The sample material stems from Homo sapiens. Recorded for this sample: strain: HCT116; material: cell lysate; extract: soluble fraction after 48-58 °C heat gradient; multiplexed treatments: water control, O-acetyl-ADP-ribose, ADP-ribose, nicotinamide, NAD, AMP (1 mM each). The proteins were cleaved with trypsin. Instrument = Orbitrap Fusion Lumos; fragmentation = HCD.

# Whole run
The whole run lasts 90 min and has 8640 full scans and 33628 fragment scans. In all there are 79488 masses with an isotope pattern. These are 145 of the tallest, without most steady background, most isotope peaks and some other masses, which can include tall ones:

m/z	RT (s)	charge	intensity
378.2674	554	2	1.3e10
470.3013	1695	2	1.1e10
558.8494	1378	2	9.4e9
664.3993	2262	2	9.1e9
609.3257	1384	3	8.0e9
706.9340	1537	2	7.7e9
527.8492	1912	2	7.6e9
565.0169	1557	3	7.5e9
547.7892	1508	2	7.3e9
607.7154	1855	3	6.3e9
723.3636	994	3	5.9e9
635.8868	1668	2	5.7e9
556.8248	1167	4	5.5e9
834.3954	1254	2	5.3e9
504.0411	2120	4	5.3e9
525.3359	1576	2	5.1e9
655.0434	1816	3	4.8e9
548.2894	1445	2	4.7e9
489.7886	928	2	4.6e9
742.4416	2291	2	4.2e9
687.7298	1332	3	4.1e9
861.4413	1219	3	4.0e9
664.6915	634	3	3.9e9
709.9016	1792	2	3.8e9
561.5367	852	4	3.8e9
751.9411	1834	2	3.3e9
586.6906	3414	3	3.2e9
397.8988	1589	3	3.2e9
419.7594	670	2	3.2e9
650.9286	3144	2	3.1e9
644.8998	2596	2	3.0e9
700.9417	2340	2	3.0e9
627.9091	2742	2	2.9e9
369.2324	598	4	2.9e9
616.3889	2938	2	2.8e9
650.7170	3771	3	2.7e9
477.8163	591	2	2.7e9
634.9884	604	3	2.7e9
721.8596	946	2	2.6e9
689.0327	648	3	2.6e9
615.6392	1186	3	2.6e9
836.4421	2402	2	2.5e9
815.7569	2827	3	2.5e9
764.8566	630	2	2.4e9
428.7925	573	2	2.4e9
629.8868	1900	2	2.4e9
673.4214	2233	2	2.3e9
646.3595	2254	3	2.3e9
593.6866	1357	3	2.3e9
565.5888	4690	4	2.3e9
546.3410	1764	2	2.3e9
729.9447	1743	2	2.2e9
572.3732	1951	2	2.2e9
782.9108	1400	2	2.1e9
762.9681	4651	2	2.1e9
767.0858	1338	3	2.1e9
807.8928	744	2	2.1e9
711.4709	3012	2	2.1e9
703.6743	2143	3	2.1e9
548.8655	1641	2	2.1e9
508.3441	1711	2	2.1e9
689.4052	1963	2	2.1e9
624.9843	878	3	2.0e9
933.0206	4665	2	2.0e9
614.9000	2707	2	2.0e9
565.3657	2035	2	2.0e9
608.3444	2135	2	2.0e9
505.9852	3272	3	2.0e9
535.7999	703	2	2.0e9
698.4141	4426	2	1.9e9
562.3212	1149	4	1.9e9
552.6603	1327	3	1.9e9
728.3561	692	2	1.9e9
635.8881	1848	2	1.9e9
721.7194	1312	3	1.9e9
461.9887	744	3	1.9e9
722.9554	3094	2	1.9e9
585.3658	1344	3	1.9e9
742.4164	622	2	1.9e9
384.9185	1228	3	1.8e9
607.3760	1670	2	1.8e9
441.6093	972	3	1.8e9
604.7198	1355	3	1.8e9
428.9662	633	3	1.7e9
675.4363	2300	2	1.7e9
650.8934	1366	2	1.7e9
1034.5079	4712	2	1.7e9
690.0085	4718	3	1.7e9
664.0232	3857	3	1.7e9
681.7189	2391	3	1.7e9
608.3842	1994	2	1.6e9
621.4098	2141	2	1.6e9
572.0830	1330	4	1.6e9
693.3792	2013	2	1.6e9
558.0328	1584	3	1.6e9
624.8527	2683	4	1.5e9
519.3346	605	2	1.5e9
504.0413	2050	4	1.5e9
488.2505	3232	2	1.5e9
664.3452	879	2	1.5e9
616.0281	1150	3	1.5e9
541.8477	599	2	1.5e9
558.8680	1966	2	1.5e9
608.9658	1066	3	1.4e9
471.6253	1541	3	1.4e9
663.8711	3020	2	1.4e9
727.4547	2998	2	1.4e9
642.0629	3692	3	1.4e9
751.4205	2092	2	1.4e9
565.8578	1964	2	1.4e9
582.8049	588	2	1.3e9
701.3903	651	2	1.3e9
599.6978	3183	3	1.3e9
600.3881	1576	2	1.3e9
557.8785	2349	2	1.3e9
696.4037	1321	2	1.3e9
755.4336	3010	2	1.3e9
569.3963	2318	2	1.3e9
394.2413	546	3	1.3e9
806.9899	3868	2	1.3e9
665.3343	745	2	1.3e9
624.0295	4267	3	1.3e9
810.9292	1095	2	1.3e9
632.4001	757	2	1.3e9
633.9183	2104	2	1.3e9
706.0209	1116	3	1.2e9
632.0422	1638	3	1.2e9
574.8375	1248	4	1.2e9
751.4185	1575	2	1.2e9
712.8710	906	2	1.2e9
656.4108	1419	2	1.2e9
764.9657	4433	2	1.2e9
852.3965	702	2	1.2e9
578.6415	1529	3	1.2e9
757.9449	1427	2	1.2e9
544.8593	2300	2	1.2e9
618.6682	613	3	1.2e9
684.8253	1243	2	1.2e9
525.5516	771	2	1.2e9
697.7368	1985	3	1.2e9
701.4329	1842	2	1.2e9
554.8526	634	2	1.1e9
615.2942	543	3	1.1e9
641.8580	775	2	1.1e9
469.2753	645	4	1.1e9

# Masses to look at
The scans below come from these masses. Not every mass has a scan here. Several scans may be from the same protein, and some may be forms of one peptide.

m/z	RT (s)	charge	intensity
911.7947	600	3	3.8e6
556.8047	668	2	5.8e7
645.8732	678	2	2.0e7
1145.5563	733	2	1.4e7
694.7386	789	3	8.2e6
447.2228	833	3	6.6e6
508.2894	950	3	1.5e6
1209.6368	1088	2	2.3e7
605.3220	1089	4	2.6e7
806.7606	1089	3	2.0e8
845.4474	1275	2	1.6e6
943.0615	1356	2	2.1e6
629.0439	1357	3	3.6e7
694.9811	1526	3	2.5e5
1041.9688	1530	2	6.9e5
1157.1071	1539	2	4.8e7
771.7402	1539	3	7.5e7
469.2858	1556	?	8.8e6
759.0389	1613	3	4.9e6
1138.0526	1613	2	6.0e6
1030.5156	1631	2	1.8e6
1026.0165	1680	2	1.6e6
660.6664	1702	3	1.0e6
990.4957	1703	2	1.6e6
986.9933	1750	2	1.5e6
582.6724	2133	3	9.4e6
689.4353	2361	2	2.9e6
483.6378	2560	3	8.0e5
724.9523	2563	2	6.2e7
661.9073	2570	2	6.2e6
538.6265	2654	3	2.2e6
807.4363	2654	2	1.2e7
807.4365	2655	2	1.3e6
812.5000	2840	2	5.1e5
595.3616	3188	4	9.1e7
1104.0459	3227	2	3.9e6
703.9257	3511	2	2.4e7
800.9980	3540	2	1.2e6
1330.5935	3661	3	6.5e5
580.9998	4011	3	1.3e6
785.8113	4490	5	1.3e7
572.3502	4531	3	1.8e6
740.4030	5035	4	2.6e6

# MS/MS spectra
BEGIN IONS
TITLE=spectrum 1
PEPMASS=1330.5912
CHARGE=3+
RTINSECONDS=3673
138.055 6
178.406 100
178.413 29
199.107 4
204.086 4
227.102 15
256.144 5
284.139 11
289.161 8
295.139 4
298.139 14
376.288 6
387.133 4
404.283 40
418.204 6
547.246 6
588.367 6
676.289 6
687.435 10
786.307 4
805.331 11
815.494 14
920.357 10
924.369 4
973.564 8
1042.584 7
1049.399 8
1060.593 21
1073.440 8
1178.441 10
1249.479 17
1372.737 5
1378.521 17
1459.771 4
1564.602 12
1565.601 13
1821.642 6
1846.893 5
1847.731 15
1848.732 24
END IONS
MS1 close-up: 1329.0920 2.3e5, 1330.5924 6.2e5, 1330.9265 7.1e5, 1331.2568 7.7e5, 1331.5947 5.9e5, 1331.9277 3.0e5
Suggested sequence: (+304.21)-VPSVQGTSPSQSC(+57.02)PEPEAPWWEAEEDEEEENR (99%)
Protein: SH2 domain-containing protein 3A (SH2D3A, Q9BRG2)
Assignments: {"b1": 404.283, "y14 isotope": 1848.732, "b8": 1060.593, "y10": 1249.479, "y11": 1378.521, "y14": 1847.731, "internal PE": 227.102, "internal PEA": 298.139, "b5": 815.494, "y12 isotope": 1565.601, "y12": 1564.602, "internal PW": 284.139, "y6": 805.331, "b4": 687.435, "y9": 1178.441, "y7": 920.357, "y2": 289.161, "b7": 973.564, "y8": 1049.399, "b8-H2O": 1042.584, "y5": 676.289, "b3": 588.367, "y3": 418.204, "a1": 376.288, "y4": 547.246, "internal PW-CO": 256.144, "b11": 1372.737, "internal PE-CO": 199.107, "y14++": 924.369, "internal C(+57.02)PE": 387.133, "b12": 1459.771}

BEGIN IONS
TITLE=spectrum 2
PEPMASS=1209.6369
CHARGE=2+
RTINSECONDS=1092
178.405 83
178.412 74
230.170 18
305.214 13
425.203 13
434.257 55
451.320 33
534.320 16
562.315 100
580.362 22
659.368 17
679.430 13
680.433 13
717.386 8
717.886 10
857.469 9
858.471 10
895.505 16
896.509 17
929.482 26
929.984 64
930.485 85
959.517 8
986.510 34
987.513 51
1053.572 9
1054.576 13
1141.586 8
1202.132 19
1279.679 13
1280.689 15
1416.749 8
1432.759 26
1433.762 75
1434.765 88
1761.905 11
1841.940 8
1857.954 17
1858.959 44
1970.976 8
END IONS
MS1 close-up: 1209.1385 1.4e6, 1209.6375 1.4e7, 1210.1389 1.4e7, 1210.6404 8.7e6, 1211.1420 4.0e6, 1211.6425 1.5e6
Suggested sequence: (+304.21)-EQPPTEPGPQSASEVEK(+304.21) (99%)
Protein: Opioid growth factor receptor (OGFR, Q9NZT2)
Assignments: {"b2": 562.315, "b1": 434.257, "b6": 986.510, "y1": 451.320, "y11": 1432.759, "y2": 580.362, "y5 isotope": 896.509, "b3": 659.368, "y5": 895.505, "a2": 534.320, "y3": 679.430, "internal PPTE": 425.203, "whole tag": 305.214, "y7": 1053.572, "b5": 857.469}

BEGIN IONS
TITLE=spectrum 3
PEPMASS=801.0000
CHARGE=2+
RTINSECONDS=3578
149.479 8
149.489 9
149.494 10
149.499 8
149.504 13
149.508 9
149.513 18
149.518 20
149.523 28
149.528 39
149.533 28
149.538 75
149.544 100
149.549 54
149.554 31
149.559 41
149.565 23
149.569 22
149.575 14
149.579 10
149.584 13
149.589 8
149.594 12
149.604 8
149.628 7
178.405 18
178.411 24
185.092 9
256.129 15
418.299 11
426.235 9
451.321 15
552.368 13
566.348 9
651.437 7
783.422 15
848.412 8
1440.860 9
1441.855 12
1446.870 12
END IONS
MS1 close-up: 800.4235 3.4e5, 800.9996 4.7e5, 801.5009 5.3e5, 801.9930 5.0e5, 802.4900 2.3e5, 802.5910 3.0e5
Suggested sequence: (+304.21)-IANLAYVTK(+304.21) (90%)
Protein: Helicase MOV-10 (MOV10, Q9HCE1)
Assignments: {"y1": 451.321, "y2": 552.368, "b1": 418.299, "y3": 651.437}

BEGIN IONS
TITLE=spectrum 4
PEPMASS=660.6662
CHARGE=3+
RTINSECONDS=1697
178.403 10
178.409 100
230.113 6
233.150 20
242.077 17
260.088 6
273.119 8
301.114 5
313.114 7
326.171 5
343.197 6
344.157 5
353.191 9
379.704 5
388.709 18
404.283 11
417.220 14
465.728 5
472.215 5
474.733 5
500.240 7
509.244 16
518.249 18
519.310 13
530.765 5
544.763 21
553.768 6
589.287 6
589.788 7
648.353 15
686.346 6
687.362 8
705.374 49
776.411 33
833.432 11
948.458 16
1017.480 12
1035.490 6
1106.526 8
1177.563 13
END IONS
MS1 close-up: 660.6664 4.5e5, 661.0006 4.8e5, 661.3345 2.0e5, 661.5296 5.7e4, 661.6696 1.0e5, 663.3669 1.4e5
Suggested sequence: (+304.21)-VDEGAGDSAAVASGGAQTL (99%)
Protein: Opioid growth factor receptor (OGFR, Q9NZT2)
Assignments: {"b4": 705.374, "b5": 776.411, "y2": 233.150, "internal GDS-H2O": 242.077, "b7": 948.458, "b3": 648.353, "b10": 1177.563, "b2": 519.310, "b8-H2O": 1017.480, "b6": 833.432, "b1": 404.283, "b9": 1106.526, "internal ASGG": 273.119, "b4-H2O": 687.362, "internal GDS": 260.088, "y3-H2O": 343.197, "internal QT": 230.113, "y8-H2O": 686.346, "b8": 1035.490, "internal GAGD": 301.114}

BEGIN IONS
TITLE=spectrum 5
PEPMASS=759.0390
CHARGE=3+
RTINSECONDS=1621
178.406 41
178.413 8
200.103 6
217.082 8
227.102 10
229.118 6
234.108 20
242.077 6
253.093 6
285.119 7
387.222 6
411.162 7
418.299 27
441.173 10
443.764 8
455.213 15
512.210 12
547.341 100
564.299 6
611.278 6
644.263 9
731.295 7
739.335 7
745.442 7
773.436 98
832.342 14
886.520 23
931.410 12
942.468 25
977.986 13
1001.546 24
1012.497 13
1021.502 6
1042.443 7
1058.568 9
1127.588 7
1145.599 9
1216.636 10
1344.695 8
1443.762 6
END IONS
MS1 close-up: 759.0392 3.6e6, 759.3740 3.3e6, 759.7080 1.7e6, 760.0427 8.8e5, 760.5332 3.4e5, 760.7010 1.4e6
Suggested sequence: (+304.21)-IEPELDGSAQVTSHDASTN (99%)
Protein: Glucose-6-phosphate isomerase (GPI, P06744)
Assignments: {"b2": 547.341, "b4": 773.436, "b1": 418.299, "b15++": 942.468, "b6": 1001.546, "b5": 886.520, "y2": 234.108, "internal PELD": 455.213, "y8": 832.342, "b17-H2O++": 1012.497, "b16++": 977.986, "y9": 931.410, "internal TSHD": 441.173, "internal EP": 227.102, "b9": 1216.636, "b8": 1145.599, "b7": 1058.568, "y6": 644.263, "b10": 1344.695, "y2-NH3": 217.082, "b8-H2O": 1127.588, "internal SHDA": 411.162, "y7": 731.295, "y10-NH3": 1042.443, "a4": 745.442, "internal AQ": 200.103, "b17++": 1021.502, "internal HD": 253.093, "b11": 1443.762, "internal LD": 229.118}

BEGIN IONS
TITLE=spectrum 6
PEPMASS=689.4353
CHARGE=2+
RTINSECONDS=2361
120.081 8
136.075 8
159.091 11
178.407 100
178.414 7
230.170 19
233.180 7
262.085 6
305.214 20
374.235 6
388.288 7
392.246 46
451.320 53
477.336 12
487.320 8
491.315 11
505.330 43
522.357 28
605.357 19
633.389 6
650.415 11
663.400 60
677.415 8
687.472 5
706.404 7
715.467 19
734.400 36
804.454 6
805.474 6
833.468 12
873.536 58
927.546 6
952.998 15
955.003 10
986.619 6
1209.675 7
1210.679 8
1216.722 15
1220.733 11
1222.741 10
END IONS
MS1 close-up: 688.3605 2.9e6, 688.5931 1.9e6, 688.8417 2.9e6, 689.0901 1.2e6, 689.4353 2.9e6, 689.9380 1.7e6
Suggested sequence: (+304.21)-SIPLPDK(+304.21) (95%)
Protein: Purine nucleoside phosphorylase (PNP, P00491)
Assignments: {"y3": 663.400, "y5": 873.536, "y1": 451.320, "b1": 392.246, "b2": 505.330, "whole tag": 305.214, "b4": 715.467, "a2": 477.336, "b2-H2O": 487.320, "y6": 986.619, "b6": 927.546, "a4": 687.472}

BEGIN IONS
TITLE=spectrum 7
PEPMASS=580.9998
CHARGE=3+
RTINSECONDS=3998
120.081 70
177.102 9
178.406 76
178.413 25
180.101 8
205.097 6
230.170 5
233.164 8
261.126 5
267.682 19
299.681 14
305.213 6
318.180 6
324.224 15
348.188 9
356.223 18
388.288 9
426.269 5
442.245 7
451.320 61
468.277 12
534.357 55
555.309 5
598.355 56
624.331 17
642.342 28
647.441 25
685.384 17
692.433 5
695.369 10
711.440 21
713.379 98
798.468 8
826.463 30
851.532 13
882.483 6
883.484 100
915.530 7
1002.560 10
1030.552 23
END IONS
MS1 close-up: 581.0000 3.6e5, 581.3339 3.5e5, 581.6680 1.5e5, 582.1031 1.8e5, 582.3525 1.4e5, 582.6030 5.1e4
Suggested sequence: (+304.21)-YSSAIGFLM(+15.99)K(+304.21) (99%)
Protein: Cell surface hyaluronidase CEMIP2 (CEMIP2, Q9UHN6)
Assignments: {"b6": 883.484, "b4": 713.379, "imm(F)": 120.081, "y1": 451.320, "y2": 598.355, "y2-CH4SO": 534.357, "b5": 826.463, "b3": 642.342, "y3-CH4SO": 647.441, "b7": 1030.552, "y3": 711.440, "y2-CH4SO++": 267.682, "y3++": 356.223, "b3-H2O": 624.331, "a4": 685.384, "y3-CH4SO++": 324.224, "y2++": 299.681, "y5-CH4SO": 851.532, "b1": 468.277, "b4-H2O": 695.369, "a7": 1002.560, "internal GF-CO": 177.102, "a5": 798.468, "y5": 915.530, "internal IGF": 318.180, "whole tag": 305.213, "internal GF": 205.097, "b2": 555.309, "internal LM(+15.99)": 261.126}

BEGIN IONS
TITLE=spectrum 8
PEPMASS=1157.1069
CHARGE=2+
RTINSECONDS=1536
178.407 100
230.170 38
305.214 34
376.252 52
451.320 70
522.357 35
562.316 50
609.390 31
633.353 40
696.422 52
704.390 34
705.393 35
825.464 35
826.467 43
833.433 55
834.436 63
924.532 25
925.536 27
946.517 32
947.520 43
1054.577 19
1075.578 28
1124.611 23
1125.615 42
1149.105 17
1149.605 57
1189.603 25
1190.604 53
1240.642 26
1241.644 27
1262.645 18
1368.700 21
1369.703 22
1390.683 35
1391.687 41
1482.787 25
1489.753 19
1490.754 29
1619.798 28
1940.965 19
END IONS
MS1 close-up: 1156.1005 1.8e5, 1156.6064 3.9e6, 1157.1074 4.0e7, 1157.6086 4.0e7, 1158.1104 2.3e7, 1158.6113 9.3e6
Suggested sequence: (+304.21)-AGEAAELQDAEVESSAK(+304.21) (99%)
Protein: Opioid growth factor receptor (OGFR, Q9NZT2)
Assignments: {"y1": 451.320, "b6": 833.433, "y4": 696.422, "b1": 376.252, "b3": 562.316, "b4": 633.353, "y5": 825.464, "y2": 522.357, "b5": 704.390, "whole tag": 305.214, "b7": 946.517, "y3": 609.390, "y6 isotope": 925.536, "y6": 924.532, "b9": 1189.603, "y8": 1124.611}

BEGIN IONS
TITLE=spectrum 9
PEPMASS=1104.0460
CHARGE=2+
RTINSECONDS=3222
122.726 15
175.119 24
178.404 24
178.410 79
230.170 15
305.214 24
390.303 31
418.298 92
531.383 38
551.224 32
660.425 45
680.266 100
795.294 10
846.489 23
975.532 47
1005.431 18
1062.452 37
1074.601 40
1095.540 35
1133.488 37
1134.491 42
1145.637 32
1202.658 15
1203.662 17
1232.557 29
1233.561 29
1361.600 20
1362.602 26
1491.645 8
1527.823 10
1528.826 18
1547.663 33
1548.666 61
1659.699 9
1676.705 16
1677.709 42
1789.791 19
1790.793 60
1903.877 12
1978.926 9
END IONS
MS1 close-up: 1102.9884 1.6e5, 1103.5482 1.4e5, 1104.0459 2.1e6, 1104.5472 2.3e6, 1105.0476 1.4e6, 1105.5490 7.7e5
Suggested sequence: (+304.21)-LLEGEEVAGPLDESC(+57.02)ER (99%)
Protein: SH2 domain-containing protein 3A (SH2D3A, Q9BRG2)
Assignments: {"y5": 680.266, "b1": 418.298, "b6": 975.532, "b3": 660.425, "y10 isotope": 1134.491, "b7": 1074.601, "b2": 531.383, "y9": 1062.452, "y10": 1133.488, "precursor-NH3++": 1095.540, "y14": 1547.663, "y4": 551.224, "b8": 1145.637, "a1": 390.303, "y11 isotope": 1233.561, "y11": 1232.557, "y12 isotope": 1362.602, "whole tag": 305.214, "y1": 175.119, "b5": 846.489, "y12": 1361.600, "y16": 1789.791, "y8": 1005.431, "b9 isotope": 1203.662, "y15": 1676.705, "b9": 1202.658, "y6": 795.294, "b12": 1527.823}

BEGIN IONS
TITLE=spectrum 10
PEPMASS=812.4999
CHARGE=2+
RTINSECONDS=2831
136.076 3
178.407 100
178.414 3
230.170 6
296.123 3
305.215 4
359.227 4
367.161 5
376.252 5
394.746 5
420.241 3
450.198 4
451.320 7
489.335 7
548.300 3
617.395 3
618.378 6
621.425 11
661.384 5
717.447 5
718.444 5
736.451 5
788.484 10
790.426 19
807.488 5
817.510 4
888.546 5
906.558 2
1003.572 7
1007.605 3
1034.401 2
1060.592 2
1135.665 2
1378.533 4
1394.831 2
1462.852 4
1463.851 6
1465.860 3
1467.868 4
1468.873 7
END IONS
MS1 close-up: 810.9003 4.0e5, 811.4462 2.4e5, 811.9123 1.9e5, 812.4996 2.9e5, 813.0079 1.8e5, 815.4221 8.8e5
Suggested sequence: (+304.21)-AIQTVADGLK(+304.21) (99%)
Protein: RAC-alpha serine/threonine-protein kinase (AKT1, P31749)
Assignments: {"y3": 621.425, "y1": 451.320, "b7": 1003.572, "b2": 489.335, "y5": 807.488, "b1": 376.252, "b4": 718.444, "y4": 736.451, "b6": 888.546, "b5": 817.510, "whole tag": 305.215, "b3": 617.395, "y7": 1007.605, "y6": 906.558, "y8": 1135.665, "b8": 1060.592}

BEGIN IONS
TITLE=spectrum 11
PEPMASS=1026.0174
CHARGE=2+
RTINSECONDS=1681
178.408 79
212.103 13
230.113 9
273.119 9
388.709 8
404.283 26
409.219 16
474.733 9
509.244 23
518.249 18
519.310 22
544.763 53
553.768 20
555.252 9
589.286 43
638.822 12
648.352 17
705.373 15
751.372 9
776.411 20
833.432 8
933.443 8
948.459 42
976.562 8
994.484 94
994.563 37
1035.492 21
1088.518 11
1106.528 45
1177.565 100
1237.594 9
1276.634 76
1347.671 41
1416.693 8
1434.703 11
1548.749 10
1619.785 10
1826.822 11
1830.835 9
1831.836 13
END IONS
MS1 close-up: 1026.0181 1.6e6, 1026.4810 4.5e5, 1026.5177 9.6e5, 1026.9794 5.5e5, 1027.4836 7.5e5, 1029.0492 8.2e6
Relative to scan 4, this peptide measures about 71.04 Da heavier. Recurring here: that scan's b3, b4, b5, b6, b7, b8, b9 and b10.
Suggested sequence: (+304.21)-VDEGAGDSAAVASGGAQTLA (99%)
Protein: Opioid growth factor receptor (OGFR, Q9NZT2)
Assignments: {"b10": 1177.565, "b11": 1276.634, "b9": 1106.528, "b7": 948.459, "b12": 1347.671, "b1": 404.283, "b2": 519.310, "b8": 1035.492, "b5": 776.411, "b3": 648.352, "b4": 705.373, "internal QT-H2O": 212.103, "b9-H2O": 1088.518, "b13": 1434.703, "b15": 1548.749, "b16": 1619.785, "internal ASGG": 273.119, "internal QT": 230.113, "b6": 833.432, "b13-H2O": 1416.693}

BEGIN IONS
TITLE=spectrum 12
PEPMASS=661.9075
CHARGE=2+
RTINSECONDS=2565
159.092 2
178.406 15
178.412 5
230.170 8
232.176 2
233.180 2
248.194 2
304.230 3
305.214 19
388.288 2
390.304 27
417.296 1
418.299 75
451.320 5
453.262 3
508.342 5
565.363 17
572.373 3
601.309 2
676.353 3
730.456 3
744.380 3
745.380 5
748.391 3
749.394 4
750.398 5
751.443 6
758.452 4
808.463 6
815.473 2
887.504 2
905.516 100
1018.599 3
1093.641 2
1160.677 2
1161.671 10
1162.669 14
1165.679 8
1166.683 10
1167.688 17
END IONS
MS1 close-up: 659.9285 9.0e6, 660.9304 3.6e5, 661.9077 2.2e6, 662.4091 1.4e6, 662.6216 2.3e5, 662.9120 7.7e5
Suggested sequence: (+304.21)-LPGWGGK(+304.21) (99%)
Protein: Alsin (ALS2, Q96Q42)
Assignments: {"y6": 905.516, "b1": 418.299, "a1": 390.304, "whole tag": 305.214, "y3": 565.363, "y5": 808.463, "y4": 751.443, "y2": 508.342, "y1": 451.320, "b4": 758.452, "y6++": 453.262, "a4": 730.456, "b3": 572.373, "b5": 815.473, "imm(W)": 159.092}

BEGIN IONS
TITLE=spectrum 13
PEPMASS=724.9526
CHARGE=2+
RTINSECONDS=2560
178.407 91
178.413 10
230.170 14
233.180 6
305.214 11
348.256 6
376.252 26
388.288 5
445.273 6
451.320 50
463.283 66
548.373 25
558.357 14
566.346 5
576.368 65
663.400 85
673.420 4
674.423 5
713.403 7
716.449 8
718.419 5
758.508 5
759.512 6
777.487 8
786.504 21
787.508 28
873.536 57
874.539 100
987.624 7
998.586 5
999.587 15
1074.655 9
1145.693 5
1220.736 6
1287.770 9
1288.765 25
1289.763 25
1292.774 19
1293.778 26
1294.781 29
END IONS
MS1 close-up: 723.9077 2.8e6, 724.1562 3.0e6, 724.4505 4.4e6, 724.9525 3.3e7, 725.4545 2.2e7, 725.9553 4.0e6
Compared with scan 6, the neutral mass is about 71.03 Da heavier. Recurring here: that scan's y1, y3 and y5. Shifted by that mass: scan 6's b1 to 463.283 (b2 here), b2 to 576.368 (b3 here), b4 to 786.504 (b5 here), b6 to 998.586 (b7 here).
Suggested sequence: (+304.21)-ASIPLPDK(+304.21) (99%)
Protein: Purine nucleoside phosphorylase (PNP, P00491)
Assignments: {"y3": 663.400, "b2": 463.283, "b3": 576.368, "y5": 873.536, "y1": 451.320, "b1": 376.252, "a3": 548.373, "b5": 786.504, "b3-H2O": 558.357, "whole tag": 305.214, "b2-H2O": 445.273, "a1": 348.256, "b7": 998.586, "a5": 758.508, "y2": 566.346, "b4": 673.420}

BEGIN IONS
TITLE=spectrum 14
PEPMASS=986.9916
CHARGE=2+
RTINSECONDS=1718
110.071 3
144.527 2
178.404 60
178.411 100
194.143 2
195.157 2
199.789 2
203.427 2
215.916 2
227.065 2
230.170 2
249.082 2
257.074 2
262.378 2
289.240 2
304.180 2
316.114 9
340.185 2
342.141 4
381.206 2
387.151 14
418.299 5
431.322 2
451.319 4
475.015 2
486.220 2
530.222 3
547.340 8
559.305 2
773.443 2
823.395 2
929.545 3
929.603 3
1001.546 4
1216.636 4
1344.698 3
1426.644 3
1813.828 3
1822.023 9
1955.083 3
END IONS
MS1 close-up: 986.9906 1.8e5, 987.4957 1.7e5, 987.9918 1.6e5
Against scan 5, this peptide measures about 302.13 Da lighter. Recurring here: that scan's b1, b2, b4, b6, b9 and b10. Shifted by that mass: scan 5's y6 to 342.141 (y3 here), y8 to 530.222 (y5 here).
Suggested sequence: (+304.21)-IEPELDGSAQVTSHDA (90%)
Protein: Glucose-6-phosphate isomerase (GPI, P06744)
Assignments: {"b2": 547.340, "b1": 418.299, "b6": 1001.546, "b9": 1216.636, "y3": 342.141, "y5": 530.222, "b10": 1344.698, "imm(H)": 110.071, "y14": 1426.644, "b4": 773.443}

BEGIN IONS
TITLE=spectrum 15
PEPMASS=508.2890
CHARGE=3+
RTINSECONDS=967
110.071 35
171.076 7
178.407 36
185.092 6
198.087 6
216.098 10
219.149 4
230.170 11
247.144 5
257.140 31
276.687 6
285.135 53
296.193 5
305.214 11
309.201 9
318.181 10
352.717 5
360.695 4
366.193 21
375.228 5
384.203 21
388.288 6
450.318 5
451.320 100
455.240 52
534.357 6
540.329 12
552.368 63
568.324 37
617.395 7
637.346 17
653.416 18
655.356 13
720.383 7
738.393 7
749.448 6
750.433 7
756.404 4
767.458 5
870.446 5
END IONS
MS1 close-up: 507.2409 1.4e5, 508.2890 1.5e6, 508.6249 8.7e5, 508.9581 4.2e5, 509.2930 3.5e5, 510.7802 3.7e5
Suggested sequence: HFVALSTNTTK(+304.21) (99%)
Protein: Glucose-6-phosphate isomerase (GPI, P06744)
Assignments: {"y1": 451.320, "y2": 552.368, "b2": 285.135, "b4": 455.240, "b5": 568.324, "imm(H)": 110.071, "a2": 257.140, "b3": 384.203, "b3-H2O": 366.193, "y3": 653.416, "b6-H2O": 637.346, "b6": 655.356, "a5": 540.329, "whole tag": 305.214, "internal TN": 216.098, "internal FVA": 318.181, "y4-NH3": 750.433, "b7-H2O": 738.393, "y2-H2O": 534.357, "y4-H2O": 749.448, "y2++": 276.687, "internal TN-H2O": 198.087, "y4-H2O++": 375.228, "b8": 870.446, "y4": 767.458, "internal FV": 247.144, "b7": 756.404, "internal FV-CO": 219.149}

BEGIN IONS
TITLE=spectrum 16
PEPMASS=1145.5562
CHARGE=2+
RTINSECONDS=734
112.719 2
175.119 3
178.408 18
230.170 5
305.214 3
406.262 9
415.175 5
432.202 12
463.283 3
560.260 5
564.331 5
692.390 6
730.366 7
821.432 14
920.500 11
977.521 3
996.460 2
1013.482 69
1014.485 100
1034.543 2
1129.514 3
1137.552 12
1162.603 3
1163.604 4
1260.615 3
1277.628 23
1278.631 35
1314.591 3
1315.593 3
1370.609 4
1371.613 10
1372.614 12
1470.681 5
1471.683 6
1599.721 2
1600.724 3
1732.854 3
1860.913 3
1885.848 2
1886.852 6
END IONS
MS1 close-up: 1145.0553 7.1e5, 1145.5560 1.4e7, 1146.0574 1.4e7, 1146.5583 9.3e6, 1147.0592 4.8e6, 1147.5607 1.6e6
Suggested sequence: (+304.21)-TGTQEVGGQDPGEAVQPC(+57.02)R (99%)
Protein: Opioid growth factor receptor (OGFR, Q9NZT2)
Assignments: {"y9": 1013.482, "b10 isotope": 1278.631, "b10": 1277.628, "b5": 821.432, "y3": 432.202, "b6": 920.500, "b1": 406.262, "y6": 730.366, "b4": 692.390, "y3-NH3": 415.175, "y4": 560.260, "b3": 564.331, "y13": 1370.609, "b9 isotope": 1163.604, "whole tag": 305.214, "b7": 977.521, "b9": 1162.603, "y1": 175.119, "b2": 463.283, "b8": 1034.543, "y9-NH3": 996.460}

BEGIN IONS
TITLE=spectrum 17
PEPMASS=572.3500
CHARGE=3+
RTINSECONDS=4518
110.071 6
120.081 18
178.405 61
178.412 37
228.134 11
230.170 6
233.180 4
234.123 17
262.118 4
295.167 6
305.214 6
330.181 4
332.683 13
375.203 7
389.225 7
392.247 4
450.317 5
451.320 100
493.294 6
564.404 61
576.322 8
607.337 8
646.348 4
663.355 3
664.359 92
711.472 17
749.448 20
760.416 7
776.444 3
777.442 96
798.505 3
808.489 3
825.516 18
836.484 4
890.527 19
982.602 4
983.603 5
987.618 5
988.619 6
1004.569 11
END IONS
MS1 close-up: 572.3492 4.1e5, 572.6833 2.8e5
Suggested sequence: (+304.21)-STNGLINFIK(+304.21) (99%)
Protein: Glucose-6-phosphate isomerase (GPI, P06744)
Assignments: {"y1": 451.320, "b5": 777.442, "b4": 664.359, "y2": 564.404, "a5": 749.448, "b6": 890.527, "y4": 825.516, "imm(F)": 120.081, "internal NF-CO": 234.123, "y3": 711.472, "b7": 1004.569, "internal IN": 228.134, "b3": 607.337, "b5-NH3": 760.416, "internal INF": 375.203, "whole tag": 305.214, "b2": 493.294, "internal NF": 262.118, "b1": 392.247, "b4-H2O": 646.348, "y4-NH3": 808.489}

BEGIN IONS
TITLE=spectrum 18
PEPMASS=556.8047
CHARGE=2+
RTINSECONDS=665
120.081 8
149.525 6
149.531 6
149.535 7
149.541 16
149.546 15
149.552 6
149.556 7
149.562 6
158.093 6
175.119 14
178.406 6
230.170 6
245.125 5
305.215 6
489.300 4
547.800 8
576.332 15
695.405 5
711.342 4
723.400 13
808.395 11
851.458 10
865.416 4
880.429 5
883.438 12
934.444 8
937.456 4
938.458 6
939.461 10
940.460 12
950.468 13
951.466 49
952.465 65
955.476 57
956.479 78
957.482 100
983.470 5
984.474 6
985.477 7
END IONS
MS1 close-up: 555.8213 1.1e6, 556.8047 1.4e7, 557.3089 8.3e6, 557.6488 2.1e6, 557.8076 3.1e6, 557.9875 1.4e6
Suggested sequence: (+304.21)-PSSFQSR (90%)
Protein: Opioid growth factor receptor (OGFR, Q9NZT2)
Assignments: {"b3": 576.332, "y1": 175.119, "b4": 723.400, "b5": 851.458, "precursor-H2O++": 547.800, "imm(F)": 120.081, "whole tag": 305.215, "y1-NH3": 158.093, "y2-NH3": 245.125, "a4": 695.405, "b2": 489.300, "y6": 711.342}

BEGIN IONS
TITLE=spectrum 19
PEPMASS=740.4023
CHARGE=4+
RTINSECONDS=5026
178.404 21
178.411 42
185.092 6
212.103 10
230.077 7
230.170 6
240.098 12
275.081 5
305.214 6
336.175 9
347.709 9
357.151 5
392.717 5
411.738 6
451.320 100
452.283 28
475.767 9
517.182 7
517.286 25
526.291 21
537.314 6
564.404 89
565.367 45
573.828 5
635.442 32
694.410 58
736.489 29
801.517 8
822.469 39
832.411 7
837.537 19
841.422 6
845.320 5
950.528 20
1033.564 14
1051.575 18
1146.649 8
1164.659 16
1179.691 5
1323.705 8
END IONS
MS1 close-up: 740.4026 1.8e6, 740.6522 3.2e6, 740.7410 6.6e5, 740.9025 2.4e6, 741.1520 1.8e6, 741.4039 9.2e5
Suggested sequence: (+304.21)-FLEQQTLC(+57.02)NNQVNDLTTALK(+304.21) (99%)
Protein: Small kinetochore-associated protein (KNSTRN, Q9Y448)
Assignments: {"y1": 451.320, "y2": 564.404, "b3": 694.410, "b2": 565.367, "b4": 822.469, "y3": 635.442, "y4": 736.489, "b1": 452.283, "b5": 950.528, "y5": 837.537, "b6": 1051.575, "b7": 1164.659, "b6-H2O": 1033.564, "b7-H2O": 1146.649, "internal C(+57.02)NNQ": 517.182, "internal ND": 230.077, "whole tag": 305.214, "y8": 1179.691, "internal NNQ": 357.151, "internal C(+57.02)N": 275.081}

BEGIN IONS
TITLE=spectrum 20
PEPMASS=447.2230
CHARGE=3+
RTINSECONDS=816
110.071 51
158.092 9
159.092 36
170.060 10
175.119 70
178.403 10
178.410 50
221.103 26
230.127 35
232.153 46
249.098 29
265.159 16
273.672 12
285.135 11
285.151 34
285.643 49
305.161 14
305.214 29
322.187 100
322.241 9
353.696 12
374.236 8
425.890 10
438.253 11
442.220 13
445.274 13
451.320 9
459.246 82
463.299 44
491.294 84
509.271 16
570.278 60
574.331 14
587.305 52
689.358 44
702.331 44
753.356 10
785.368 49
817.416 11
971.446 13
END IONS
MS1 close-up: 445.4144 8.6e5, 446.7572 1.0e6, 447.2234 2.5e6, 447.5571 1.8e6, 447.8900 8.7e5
Suggested sequence: (+304.21)-WM(+15.99)DQHFR (99%)
Protein: Glucose-6-phosphate isomerase (GPI, P06744)
Assignments: {"y2": 322.187, "b1": 491.294, "y3": 459.246, "y1": 175.119, "y4-NH3": 570.278, "y4": 587.305, "imm(H)": 110.071, "y6-CH4SO": 785.368, "y4-NH3++": 285.643, "a1": 463.299, "b3-CH4SO": 689.358, "y5": 702.331, "imm(W)": 159.092, "y3++": 230.127, "whole tag": 305.214, "b2-CH4SO": 574.331, "y2-NH3": 305.161, "y3-NH3": 442.220, "b4-CH4SO": 817.416, "internal HF": 285.135, "precursor-CH4SO+++": 425.890, "b3": 753.356, "y1-NH3": 158.092}

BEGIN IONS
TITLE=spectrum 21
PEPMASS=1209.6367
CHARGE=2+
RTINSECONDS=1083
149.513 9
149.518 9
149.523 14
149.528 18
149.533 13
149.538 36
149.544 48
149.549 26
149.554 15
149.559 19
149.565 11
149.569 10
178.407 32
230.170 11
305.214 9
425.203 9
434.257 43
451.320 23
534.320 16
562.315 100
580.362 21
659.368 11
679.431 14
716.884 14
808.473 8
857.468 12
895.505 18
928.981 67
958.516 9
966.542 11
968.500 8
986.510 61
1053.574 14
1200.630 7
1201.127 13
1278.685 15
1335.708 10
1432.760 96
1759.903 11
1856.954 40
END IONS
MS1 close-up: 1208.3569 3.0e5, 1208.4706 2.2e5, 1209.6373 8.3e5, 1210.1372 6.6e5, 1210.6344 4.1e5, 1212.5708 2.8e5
Same precursor as scan 2 and at about the same time. Shared peaks include scan 2's b5, b6, y1, y2, y3, y5, y7 and y11.
Suggested sequence: (+304.21)-EQPPTEPGPQSASEVEK(+304.21) (99%)
Protein: Opioid growth factor receptor (OGFR, Q9NZT2)
Assignments: {"b2": 562.315, "y11": 1432.760, "y15++": 928.981, "b6": 986.510, "b1": 434.257, "y15": 1856.954, "y1": 451.320, "y2": 580.362, "y5": 895.505, "a2": 534.320, "y9": 1278.685, "y7": 1053.574, "y3": 679.431, "y11++": 716.884, "precursor-NH3++": 1201.127, "b5": 857.468, "b3": 659.368, "y14": 1759.903, "y6": 966.542, "y10": 1335.708, "internal PPTE": 425.203, "a6": 958.516, "whole tag": 305.214, "b6-H2O": 968.500, "y4": 808.473, "precursor-H2O++": 1200.630}

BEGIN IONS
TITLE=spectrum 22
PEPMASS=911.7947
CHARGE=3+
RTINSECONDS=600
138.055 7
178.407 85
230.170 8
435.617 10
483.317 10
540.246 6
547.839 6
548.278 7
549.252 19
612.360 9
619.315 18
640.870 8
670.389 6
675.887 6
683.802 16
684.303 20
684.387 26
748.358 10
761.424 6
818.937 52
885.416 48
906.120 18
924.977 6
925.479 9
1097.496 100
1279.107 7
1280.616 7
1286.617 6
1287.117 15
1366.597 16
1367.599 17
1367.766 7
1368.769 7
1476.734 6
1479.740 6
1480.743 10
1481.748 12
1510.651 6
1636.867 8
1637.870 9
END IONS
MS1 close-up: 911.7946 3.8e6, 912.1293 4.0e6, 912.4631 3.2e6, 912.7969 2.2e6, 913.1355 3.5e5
Suggested sequence: (+304.21)-K(+304.21)VEEEGSPGDPDHEASTQGR (99%)
Protein: Opioid growth factor receptor (OGFR, Q9NZT2)
Assignments: {"y10": 1097.496, "b10++": 818.937, "y8": 885.416, "b7++": 684.387, "y13++ isotope": 684.303, "y10++": 549.252, "precursor-NH3+++": 906.120, "y6": 619.315, "y13 isotope": 1367.599, "y13": 1366.597, "y13++": 683.802, "b3++": 483.317, "y7": 748.358, "b10 isotope": 1637.870, "b12++ isotope": 925.479, "b5++": 612.360, "b6++": 640.870, "b10": 1636.867, "b7 isotope": 1368.769, "b7": 1367.766, "y5": 548.278, "b12++": 924.977, "b4++": 547.839, "b9++": 761.424, "y10-H2O++": 540.246, "y15": 1510.651}

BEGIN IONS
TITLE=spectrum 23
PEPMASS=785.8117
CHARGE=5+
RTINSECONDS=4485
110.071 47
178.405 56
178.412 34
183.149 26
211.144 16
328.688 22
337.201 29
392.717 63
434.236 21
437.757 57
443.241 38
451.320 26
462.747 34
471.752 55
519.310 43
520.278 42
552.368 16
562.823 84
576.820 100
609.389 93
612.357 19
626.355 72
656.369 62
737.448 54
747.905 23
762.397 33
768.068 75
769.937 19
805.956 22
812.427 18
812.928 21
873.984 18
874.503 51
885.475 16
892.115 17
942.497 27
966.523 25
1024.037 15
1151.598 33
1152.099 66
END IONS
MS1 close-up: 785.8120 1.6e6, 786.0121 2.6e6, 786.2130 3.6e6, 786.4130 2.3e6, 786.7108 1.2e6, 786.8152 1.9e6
Suggested sequence: (+304.21)-VDHQTGPIVWGEPGTN(+0.98)GQHAFYQLIHQGTK(+304.21) (98%)
Protein: Glucose-6-phosphate isomerase (GPI, P06744)
Assignments: {"b8++": 576.820, "y3": 609.389, "y18+++": 768.068, "b9++": 626.355, "y18++ isotope": 1152.099, "b4++": 392.717, "b3": 656.369, "y5++": 437.757, "b6++": 471.752, "y4": 737.448, "y5": 874.503, "imm(H)": 110.071, "b2": 519.310, "b7++": 520.278, "b5++": 443.241, "b6-H2O++": 462.747, "y18++": 1151.598, "b6": 942.497, "y1": 451.320, "internal PI-CO": 183.149, "y14++": 966.523, "b11++": 747.905, "b3++": 328.688, "b5-H2O++": 434.236, "b12++ isotope": 812.928, "y10++": 769.937, "b12++": 812.427, "y12++": 873.984, "y21+++": 892.115, "y2": 552.368, "internal PI": 211.144, "b5": 885.475, "y15++": 1024.037}

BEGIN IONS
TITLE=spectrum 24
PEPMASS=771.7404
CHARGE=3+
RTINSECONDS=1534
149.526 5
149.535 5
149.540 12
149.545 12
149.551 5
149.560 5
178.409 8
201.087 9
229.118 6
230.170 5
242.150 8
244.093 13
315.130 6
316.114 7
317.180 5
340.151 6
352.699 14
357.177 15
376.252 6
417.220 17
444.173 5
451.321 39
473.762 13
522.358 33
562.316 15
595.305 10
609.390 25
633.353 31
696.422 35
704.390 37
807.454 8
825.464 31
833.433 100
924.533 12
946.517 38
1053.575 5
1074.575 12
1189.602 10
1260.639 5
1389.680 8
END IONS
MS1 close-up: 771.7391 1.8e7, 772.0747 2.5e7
The same neutral mass as scan 8, in a different charge state and at about the same time. Shared peaks include that scan's b7, b9, y1, y2, y3, y4, y5 and y6.
Suggested sequence: (+304.21)-AGEAAELQDAEVESSAK(+304.21) (99%)
Protein: Opioid growth factor receptor (OGFR, Q9NZT2)
Assignments: {"b6": 833.433, "y1": 451.321, "b7": 946.517, "b5": 704.390, "y4": 696.422, "y2": 522.358, "b4": 633.353, "y5": 825.464, "y3": 609.390, "internal LQD": 357.177, "b3": 562.316, "internal QD": 244.093, "y6": 924.533, "b8": 1074.575, "b9": 1189.602, "internal EA": 201.087, "internal LQ": 242.150, "y5-H2O": 807.454, "b11": 1389.680, "internal DAE": 316.114, "internal QDA": 315.130, "b1": 376.252, "internal EV": 229.118, "y7": 1053.575, "b10": 1260.639, "internal QDAE": 444.173}

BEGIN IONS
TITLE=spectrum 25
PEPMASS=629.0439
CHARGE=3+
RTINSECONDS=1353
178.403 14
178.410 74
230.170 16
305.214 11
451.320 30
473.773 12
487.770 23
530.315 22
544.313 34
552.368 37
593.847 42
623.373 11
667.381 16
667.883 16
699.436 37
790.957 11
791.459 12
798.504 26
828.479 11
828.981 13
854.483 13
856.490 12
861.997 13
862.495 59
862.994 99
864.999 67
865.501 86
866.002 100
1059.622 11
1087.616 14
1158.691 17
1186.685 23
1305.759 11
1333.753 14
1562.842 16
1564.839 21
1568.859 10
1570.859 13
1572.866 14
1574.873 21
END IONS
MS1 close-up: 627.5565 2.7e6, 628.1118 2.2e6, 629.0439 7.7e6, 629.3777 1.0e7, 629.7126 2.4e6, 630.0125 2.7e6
Suggested sequence: (+304.21)-NRPTNSIVFTK(+304.21) (99%)
Protein: Glucose-6-phosphate isomerase (GPI, P06744)
Assignments: {"b8++": 593.847, "y3": 699.436, "y2": 552.368, "b7++": 544.313, "y1": 451.320, "y4": 798.504, "b6++": 487.770, "b8": 1186.685, "a8": 1158.691, "b9++ isotope": 667.883, "b9++": 667.381, "b9": 1333.753, "b7": 1087.616, "a9": 1305.759, "a7": 1059.622, "whole tag": 305.214, "precursor-NH3+++": 623.373}

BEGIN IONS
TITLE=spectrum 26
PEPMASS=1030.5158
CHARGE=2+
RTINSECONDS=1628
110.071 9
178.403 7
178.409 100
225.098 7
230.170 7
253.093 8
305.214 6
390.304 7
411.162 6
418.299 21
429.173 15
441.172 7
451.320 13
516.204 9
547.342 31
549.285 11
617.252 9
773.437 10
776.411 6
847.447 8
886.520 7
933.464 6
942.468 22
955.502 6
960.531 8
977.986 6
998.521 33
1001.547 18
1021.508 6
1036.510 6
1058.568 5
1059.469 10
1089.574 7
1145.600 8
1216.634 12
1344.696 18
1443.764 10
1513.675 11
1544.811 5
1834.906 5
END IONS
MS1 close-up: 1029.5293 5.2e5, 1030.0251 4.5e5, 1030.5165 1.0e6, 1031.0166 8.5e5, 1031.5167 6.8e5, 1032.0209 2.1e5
Compared with scan 14, the neutral mass is about 87.05 Da heavier. The peaks in common include that scan's b1, b2, b4, b6, b9 and b10. Moved by the same mass: scan 14's y14 to 1513.675 (y15 here).
Suggested sequence: (+304.21)-IEPELDGSAQVTSHDAS (90%)
Protein: Glucose-6-phosphate isomerase (GPI, P06744)
Assignments: {"b2": 547.342, "b15++": 942.468, "b1": 418.299, "b10": 1344.696, "b6": 1001.547, "y4": 429.173, "b9": 1216.634, "y15": 1513.675, "b11": 1443.764, "y11": 1059.469, "b4": 773.437, "y6": 617.252, "y5": 516.204, "imm(H)": 110.071, "internal HD": 253.093, "b8": 1145.600, "internal TSHD": 441.172, "b5": 886.520, "internal SH": 225.098, "a1": 390.304, "y4-H2O": 411.162, "whole tag": 305.214, "b16++": 977.986, "precursor-H2O++": 1021.508, "b15-H2O++": 933.464, "b12": 1544.811, "b7": 1058.568}

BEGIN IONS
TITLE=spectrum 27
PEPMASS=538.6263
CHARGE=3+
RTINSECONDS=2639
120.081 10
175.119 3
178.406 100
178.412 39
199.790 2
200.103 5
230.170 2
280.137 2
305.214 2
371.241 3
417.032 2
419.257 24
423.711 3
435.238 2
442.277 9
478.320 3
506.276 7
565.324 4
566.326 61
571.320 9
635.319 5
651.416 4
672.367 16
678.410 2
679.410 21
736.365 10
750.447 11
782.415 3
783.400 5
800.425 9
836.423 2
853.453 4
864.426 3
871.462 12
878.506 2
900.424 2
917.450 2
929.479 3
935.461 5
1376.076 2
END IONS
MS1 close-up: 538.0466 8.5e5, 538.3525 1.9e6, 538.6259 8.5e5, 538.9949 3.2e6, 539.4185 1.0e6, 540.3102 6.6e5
Suggested sequence: (+304.21)-NFLAQTEALM(+15.99)R (99%)
Protein: Glucose-6-phosphate isomerase (GPI, P06744)
Assignments: {"b2": 566.326, "b1": 419.257, "b3": 679.410, "y6-CH4SO": 672.367, "y8-CH4SO": 871.462, "b4": 750.447, "imm(F)": 120.081, "y6": 736.365, "y7-CH4SO": 800.425, "y4-CH4SO": 442.277, "y5-CH4SO": 571.320, "y4": 506.276, "y5": 635.319, "y8": 935.461, "internal AQ": 200.103, "a3": 651.416, "y7": 864.426, "y1": 175.119, "y3-CH4SO": 371.241, "y7-H2O++": 423.711, "y3": 435.238, "y8-H2O": 917.450, "b5": 878.506, "whole tag": 305.214}

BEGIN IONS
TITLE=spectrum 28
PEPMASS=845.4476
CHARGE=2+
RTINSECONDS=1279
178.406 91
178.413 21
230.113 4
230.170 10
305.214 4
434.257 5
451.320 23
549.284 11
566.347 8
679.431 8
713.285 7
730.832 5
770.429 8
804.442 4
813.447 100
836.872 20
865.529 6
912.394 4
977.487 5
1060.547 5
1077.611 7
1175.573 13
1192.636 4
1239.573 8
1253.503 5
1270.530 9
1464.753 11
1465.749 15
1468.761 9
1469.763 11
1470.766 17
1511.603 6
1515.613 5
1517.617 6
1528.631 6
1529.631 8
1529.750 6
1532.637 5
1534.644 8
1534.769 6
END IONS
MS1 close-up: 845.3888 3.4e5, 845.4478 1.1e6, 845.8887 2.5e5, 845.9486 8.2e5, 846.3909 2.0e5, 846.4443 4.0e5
Suggested sequence: (+304.21)-EDM(+15.99)ESVLDK(+304.21) (90%)
Protein: Signal recognition particle receptor subunit alpha (SRPRA, P08240)
Assignments: {"precursor-CH4SO++": 813.447, "y1": 451.320, "b8-CH4SO": 1175.573, "b2": 549.284, "y3": 679.431, "b8": 1239.573, "y2": 566.347, "y7-CH4SO": 1077.611, "y5": 865.529, "b7-CH4SO": 1060.547, "b1": 434.257, "b5": 912.394, "y8-CH4SO": 1192.636, "whole tag": 305.214}

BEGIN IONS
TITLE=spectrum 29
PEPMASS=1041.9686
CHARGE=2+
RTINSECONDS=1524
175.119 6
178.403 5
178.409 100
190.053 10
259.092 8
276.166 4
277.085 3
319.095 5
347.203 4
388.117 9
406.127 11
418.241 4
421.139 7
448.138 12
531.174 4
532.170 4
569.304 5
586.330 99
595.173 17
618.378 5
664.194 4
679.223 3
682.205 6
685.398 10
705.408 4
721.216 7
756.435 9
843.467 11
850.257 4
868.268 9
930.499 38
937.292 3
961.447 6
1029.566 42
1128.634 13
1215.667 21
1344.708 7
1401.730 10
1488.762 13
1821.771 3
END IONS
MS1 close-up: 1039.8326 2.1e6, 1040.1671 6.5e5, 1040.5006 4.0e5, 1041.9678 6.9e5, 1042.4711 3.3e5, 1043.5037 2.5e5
Suggested sequence: (+42.01)-M(+15.99)EEM(+15.99)SGESVVSSAVPAAATR (99%)
Protein: BTB/POZ domain-containing adapter for CUL3-mediated RhoA degradation protein 3 (KCTD10, Q9H3F6)
Assignments: {"y6": 586.330, "y11": 1029.566, "y10": 930.499, "y13": 1215.667, "b4": 595.173, "y16": 1488.762, "y12": 1128.634, "b3": 448.138, "internal EEM(+15.99)": 406.127, "y9": 843.467, "y7": 685.398, "y15": 1401.730, "b1": 190.053, "internal EEM(+15.99)-H2O": 388.117, "b7": 868.268, "y8": 756.435, "internal EE": 259.092, "b6-H2O": 721.216, "y14": 1344.708, "internal EM(+15.99)SG": 421.139, "b5": 682.205, "y1": 175.119, "y6-NH3": 569.304, "b2": 319.095, "y2": 276.166, "y3": 347.203, "b4-CH4SO": 531.174, "y4": 418.241, "b5-H2O": 664.194, "b7-H2O": 850.257, "b8-H2O": 937.292, "internal EM(+15.99)": 277.085}

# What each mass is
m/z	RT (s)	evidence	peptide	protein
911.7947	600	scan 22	(+304.21)-K(+304.21)VEEEGSPGDPDHEASTQGR	OGFR
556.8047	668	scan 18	(+304.21)-PSSFQSR	OGFR
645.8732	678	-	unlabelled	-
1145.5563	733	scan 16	(+304.21)-TGTQEVGGQDPGEAVQPC(+57.02)R	OGFR
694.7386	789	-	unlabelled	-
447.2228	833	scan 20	(+304.21)-WM(+15.99)DQHFR	GPI
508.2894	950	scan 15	HFVALSTNTTK(+304.21)	GPI
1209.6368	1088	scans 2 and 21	(+304.21)-EQPPTEPGPQSASEVEK(+304.21)	OGFR
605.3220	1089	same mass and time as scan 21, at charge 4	(+304.21)-EQPPTEPGPQSASEVEK(+304.21)	OGFR
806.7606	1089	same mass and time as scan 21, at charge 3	(+304.21)-EQPPTEPGPQSASEVEK(+304.21)	OGFR
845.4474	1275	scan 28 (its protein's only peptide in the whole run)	(+304.21)-EDM(+15.99)ESVLDK(+304.21)	SRPRA (rests on one peptide)
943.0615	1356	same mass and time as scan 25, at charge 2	(+304.21)-NRPTNSIVFTK(+304.21)	GPI
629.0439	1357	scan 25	(+304.21)-NRPTNSIVFTK(+304.21)	GPI
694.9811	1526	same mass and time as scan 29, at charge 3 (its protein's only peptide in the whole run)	(+42.01)-M(+15.99)EEM(+15.99)SGESVVSSAVPAAATR	KCTD10 (rests on one peptide)
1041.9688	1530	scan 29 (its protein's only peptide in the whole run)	(+42.01)-M(+15.99)EEM(+15.99)SGESVVSSAVPAAATR	KCTD10 (rests on one peptide)
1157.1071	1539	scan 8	(+304.21)-AGEAAELQDAEVESSAK(+304.21)	OGFR
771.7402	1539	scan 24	(+304.21)-AGEAAELQDAEVESSAK(+304.21)	OGFR
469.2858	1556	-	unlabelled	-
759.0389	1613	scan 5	(+304.21)-IEPELDGSAQVTSHDASTN	GPI
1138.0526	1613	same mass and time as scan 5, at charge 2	(+304.21)-IEPELDGSAQVTSHDASTN	GPI
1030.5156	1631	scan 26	(+304.21)-IEPELDGSAQVTSHDAS	GPI
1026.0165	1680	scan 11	(+304.21)-VDEGAGDSAAVASGGAQTLA	OGFR
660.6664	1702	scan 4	(+304.21)-VDEGAGDSAAVASGGAQTL	OGFR
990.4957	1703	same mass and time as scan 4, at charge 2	(+304.21)-VDEGAGDSAAVASGGAQTL	OGFR
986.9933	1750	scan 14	(+304.21)-IEPELDGSAQVTSHDA	GPI
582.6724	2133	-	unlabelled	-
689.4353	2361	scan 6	(+304.21)-SIPLPDK(+304.21)	PNP
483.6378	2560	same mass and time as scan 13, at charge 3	(+304.21)-ASIPLPDK(+304.21)	PNP
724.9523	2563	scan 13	(+304.21)-ASIPLPDK(+304.21)	PNP
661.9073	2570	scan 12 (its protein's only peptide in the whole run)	(+304.21)-LPGWGGK(+304.21)	ALS2 (rests on one peptide)
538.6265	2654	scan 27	(+304.21)-NFLAQTEALM(+15.99)R	GPI
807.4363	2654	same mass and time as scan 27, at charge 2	(+304.21)-NFLAQTEALM(+15.99)R	GPI
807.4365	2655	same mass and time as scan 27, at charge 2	(+304.21)-NFLAQTEALM(+15.99)R	GPI
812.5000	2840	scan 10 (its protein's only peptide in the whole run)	(+304.21)-AIQTVADGLK(+304.21)	AKT1 (rests on one peptide)
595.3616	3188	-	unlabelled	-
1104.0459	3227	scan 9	(+304.21)-LLEGEEVAGPLDESC(+57.02)ER	SH2D3A
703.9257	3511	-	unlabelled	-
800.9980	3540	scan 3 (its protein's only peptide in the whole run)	(+304.21)-IANLAYVTK(+304.21)	MOV10 (rests on one peptide)
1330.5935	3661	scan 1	(+304.21)-VPSVQGTSPSQSC(+57.02)PEPEAPWWEAEEDEEEENR	SH2D3A
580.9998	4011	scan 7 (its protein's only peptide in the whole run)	(+304.21)-YSSAIGFLM(+15.99)K(+304.21)	CEMIP2 (rests on one peptide)
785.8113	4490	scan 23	(+304.21)-VDHQTGPIVWGEPGTN(+0.98)GQHAFYQLIHQGTK(+304.21)	GPI
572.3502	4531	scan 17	(+304.21)-STNGLINFIK(+304.21)	GPI
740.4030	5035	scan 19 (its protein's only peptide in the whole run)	(+304.21)-FLEQQTLC(+57.02)NNQVNDLTTALK(+304.21)	KNSTRN (rests on one peptide)

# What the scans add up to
- Scans 1 and 9: 2 peptides of SH2 domain-containing protein 3A (SH2D3A, Q9BRG2). These scans cover residues 238-269 and 480-496 of its 576 residues.
- Scans 2, 4, 8, 11, 16, 18, 21, 22 and 24: 7 peptides of Opioid growth factor receptor (OGFR, Q9NZT2). These scans cover residues 53-59, 309-328, 393-409, 426-444, 461-480 and 657-673 of its 677 residues.
- Scans 5, 14, 15, 17, 20, 23, 25, 26 and 27: 9 peptides of Glucose-6-phosphate isomerase (GPI, P06744). These scans cover residues 242-252, 302-308, 371-400, 428-438, 471-481 and 525-550 of its 558 residues.
- Scans 6 and 13: 2 peptides of Purine nucleoside phosphorylase (PNP, P00491). These scans cover residues 280-287 of its 289 residues.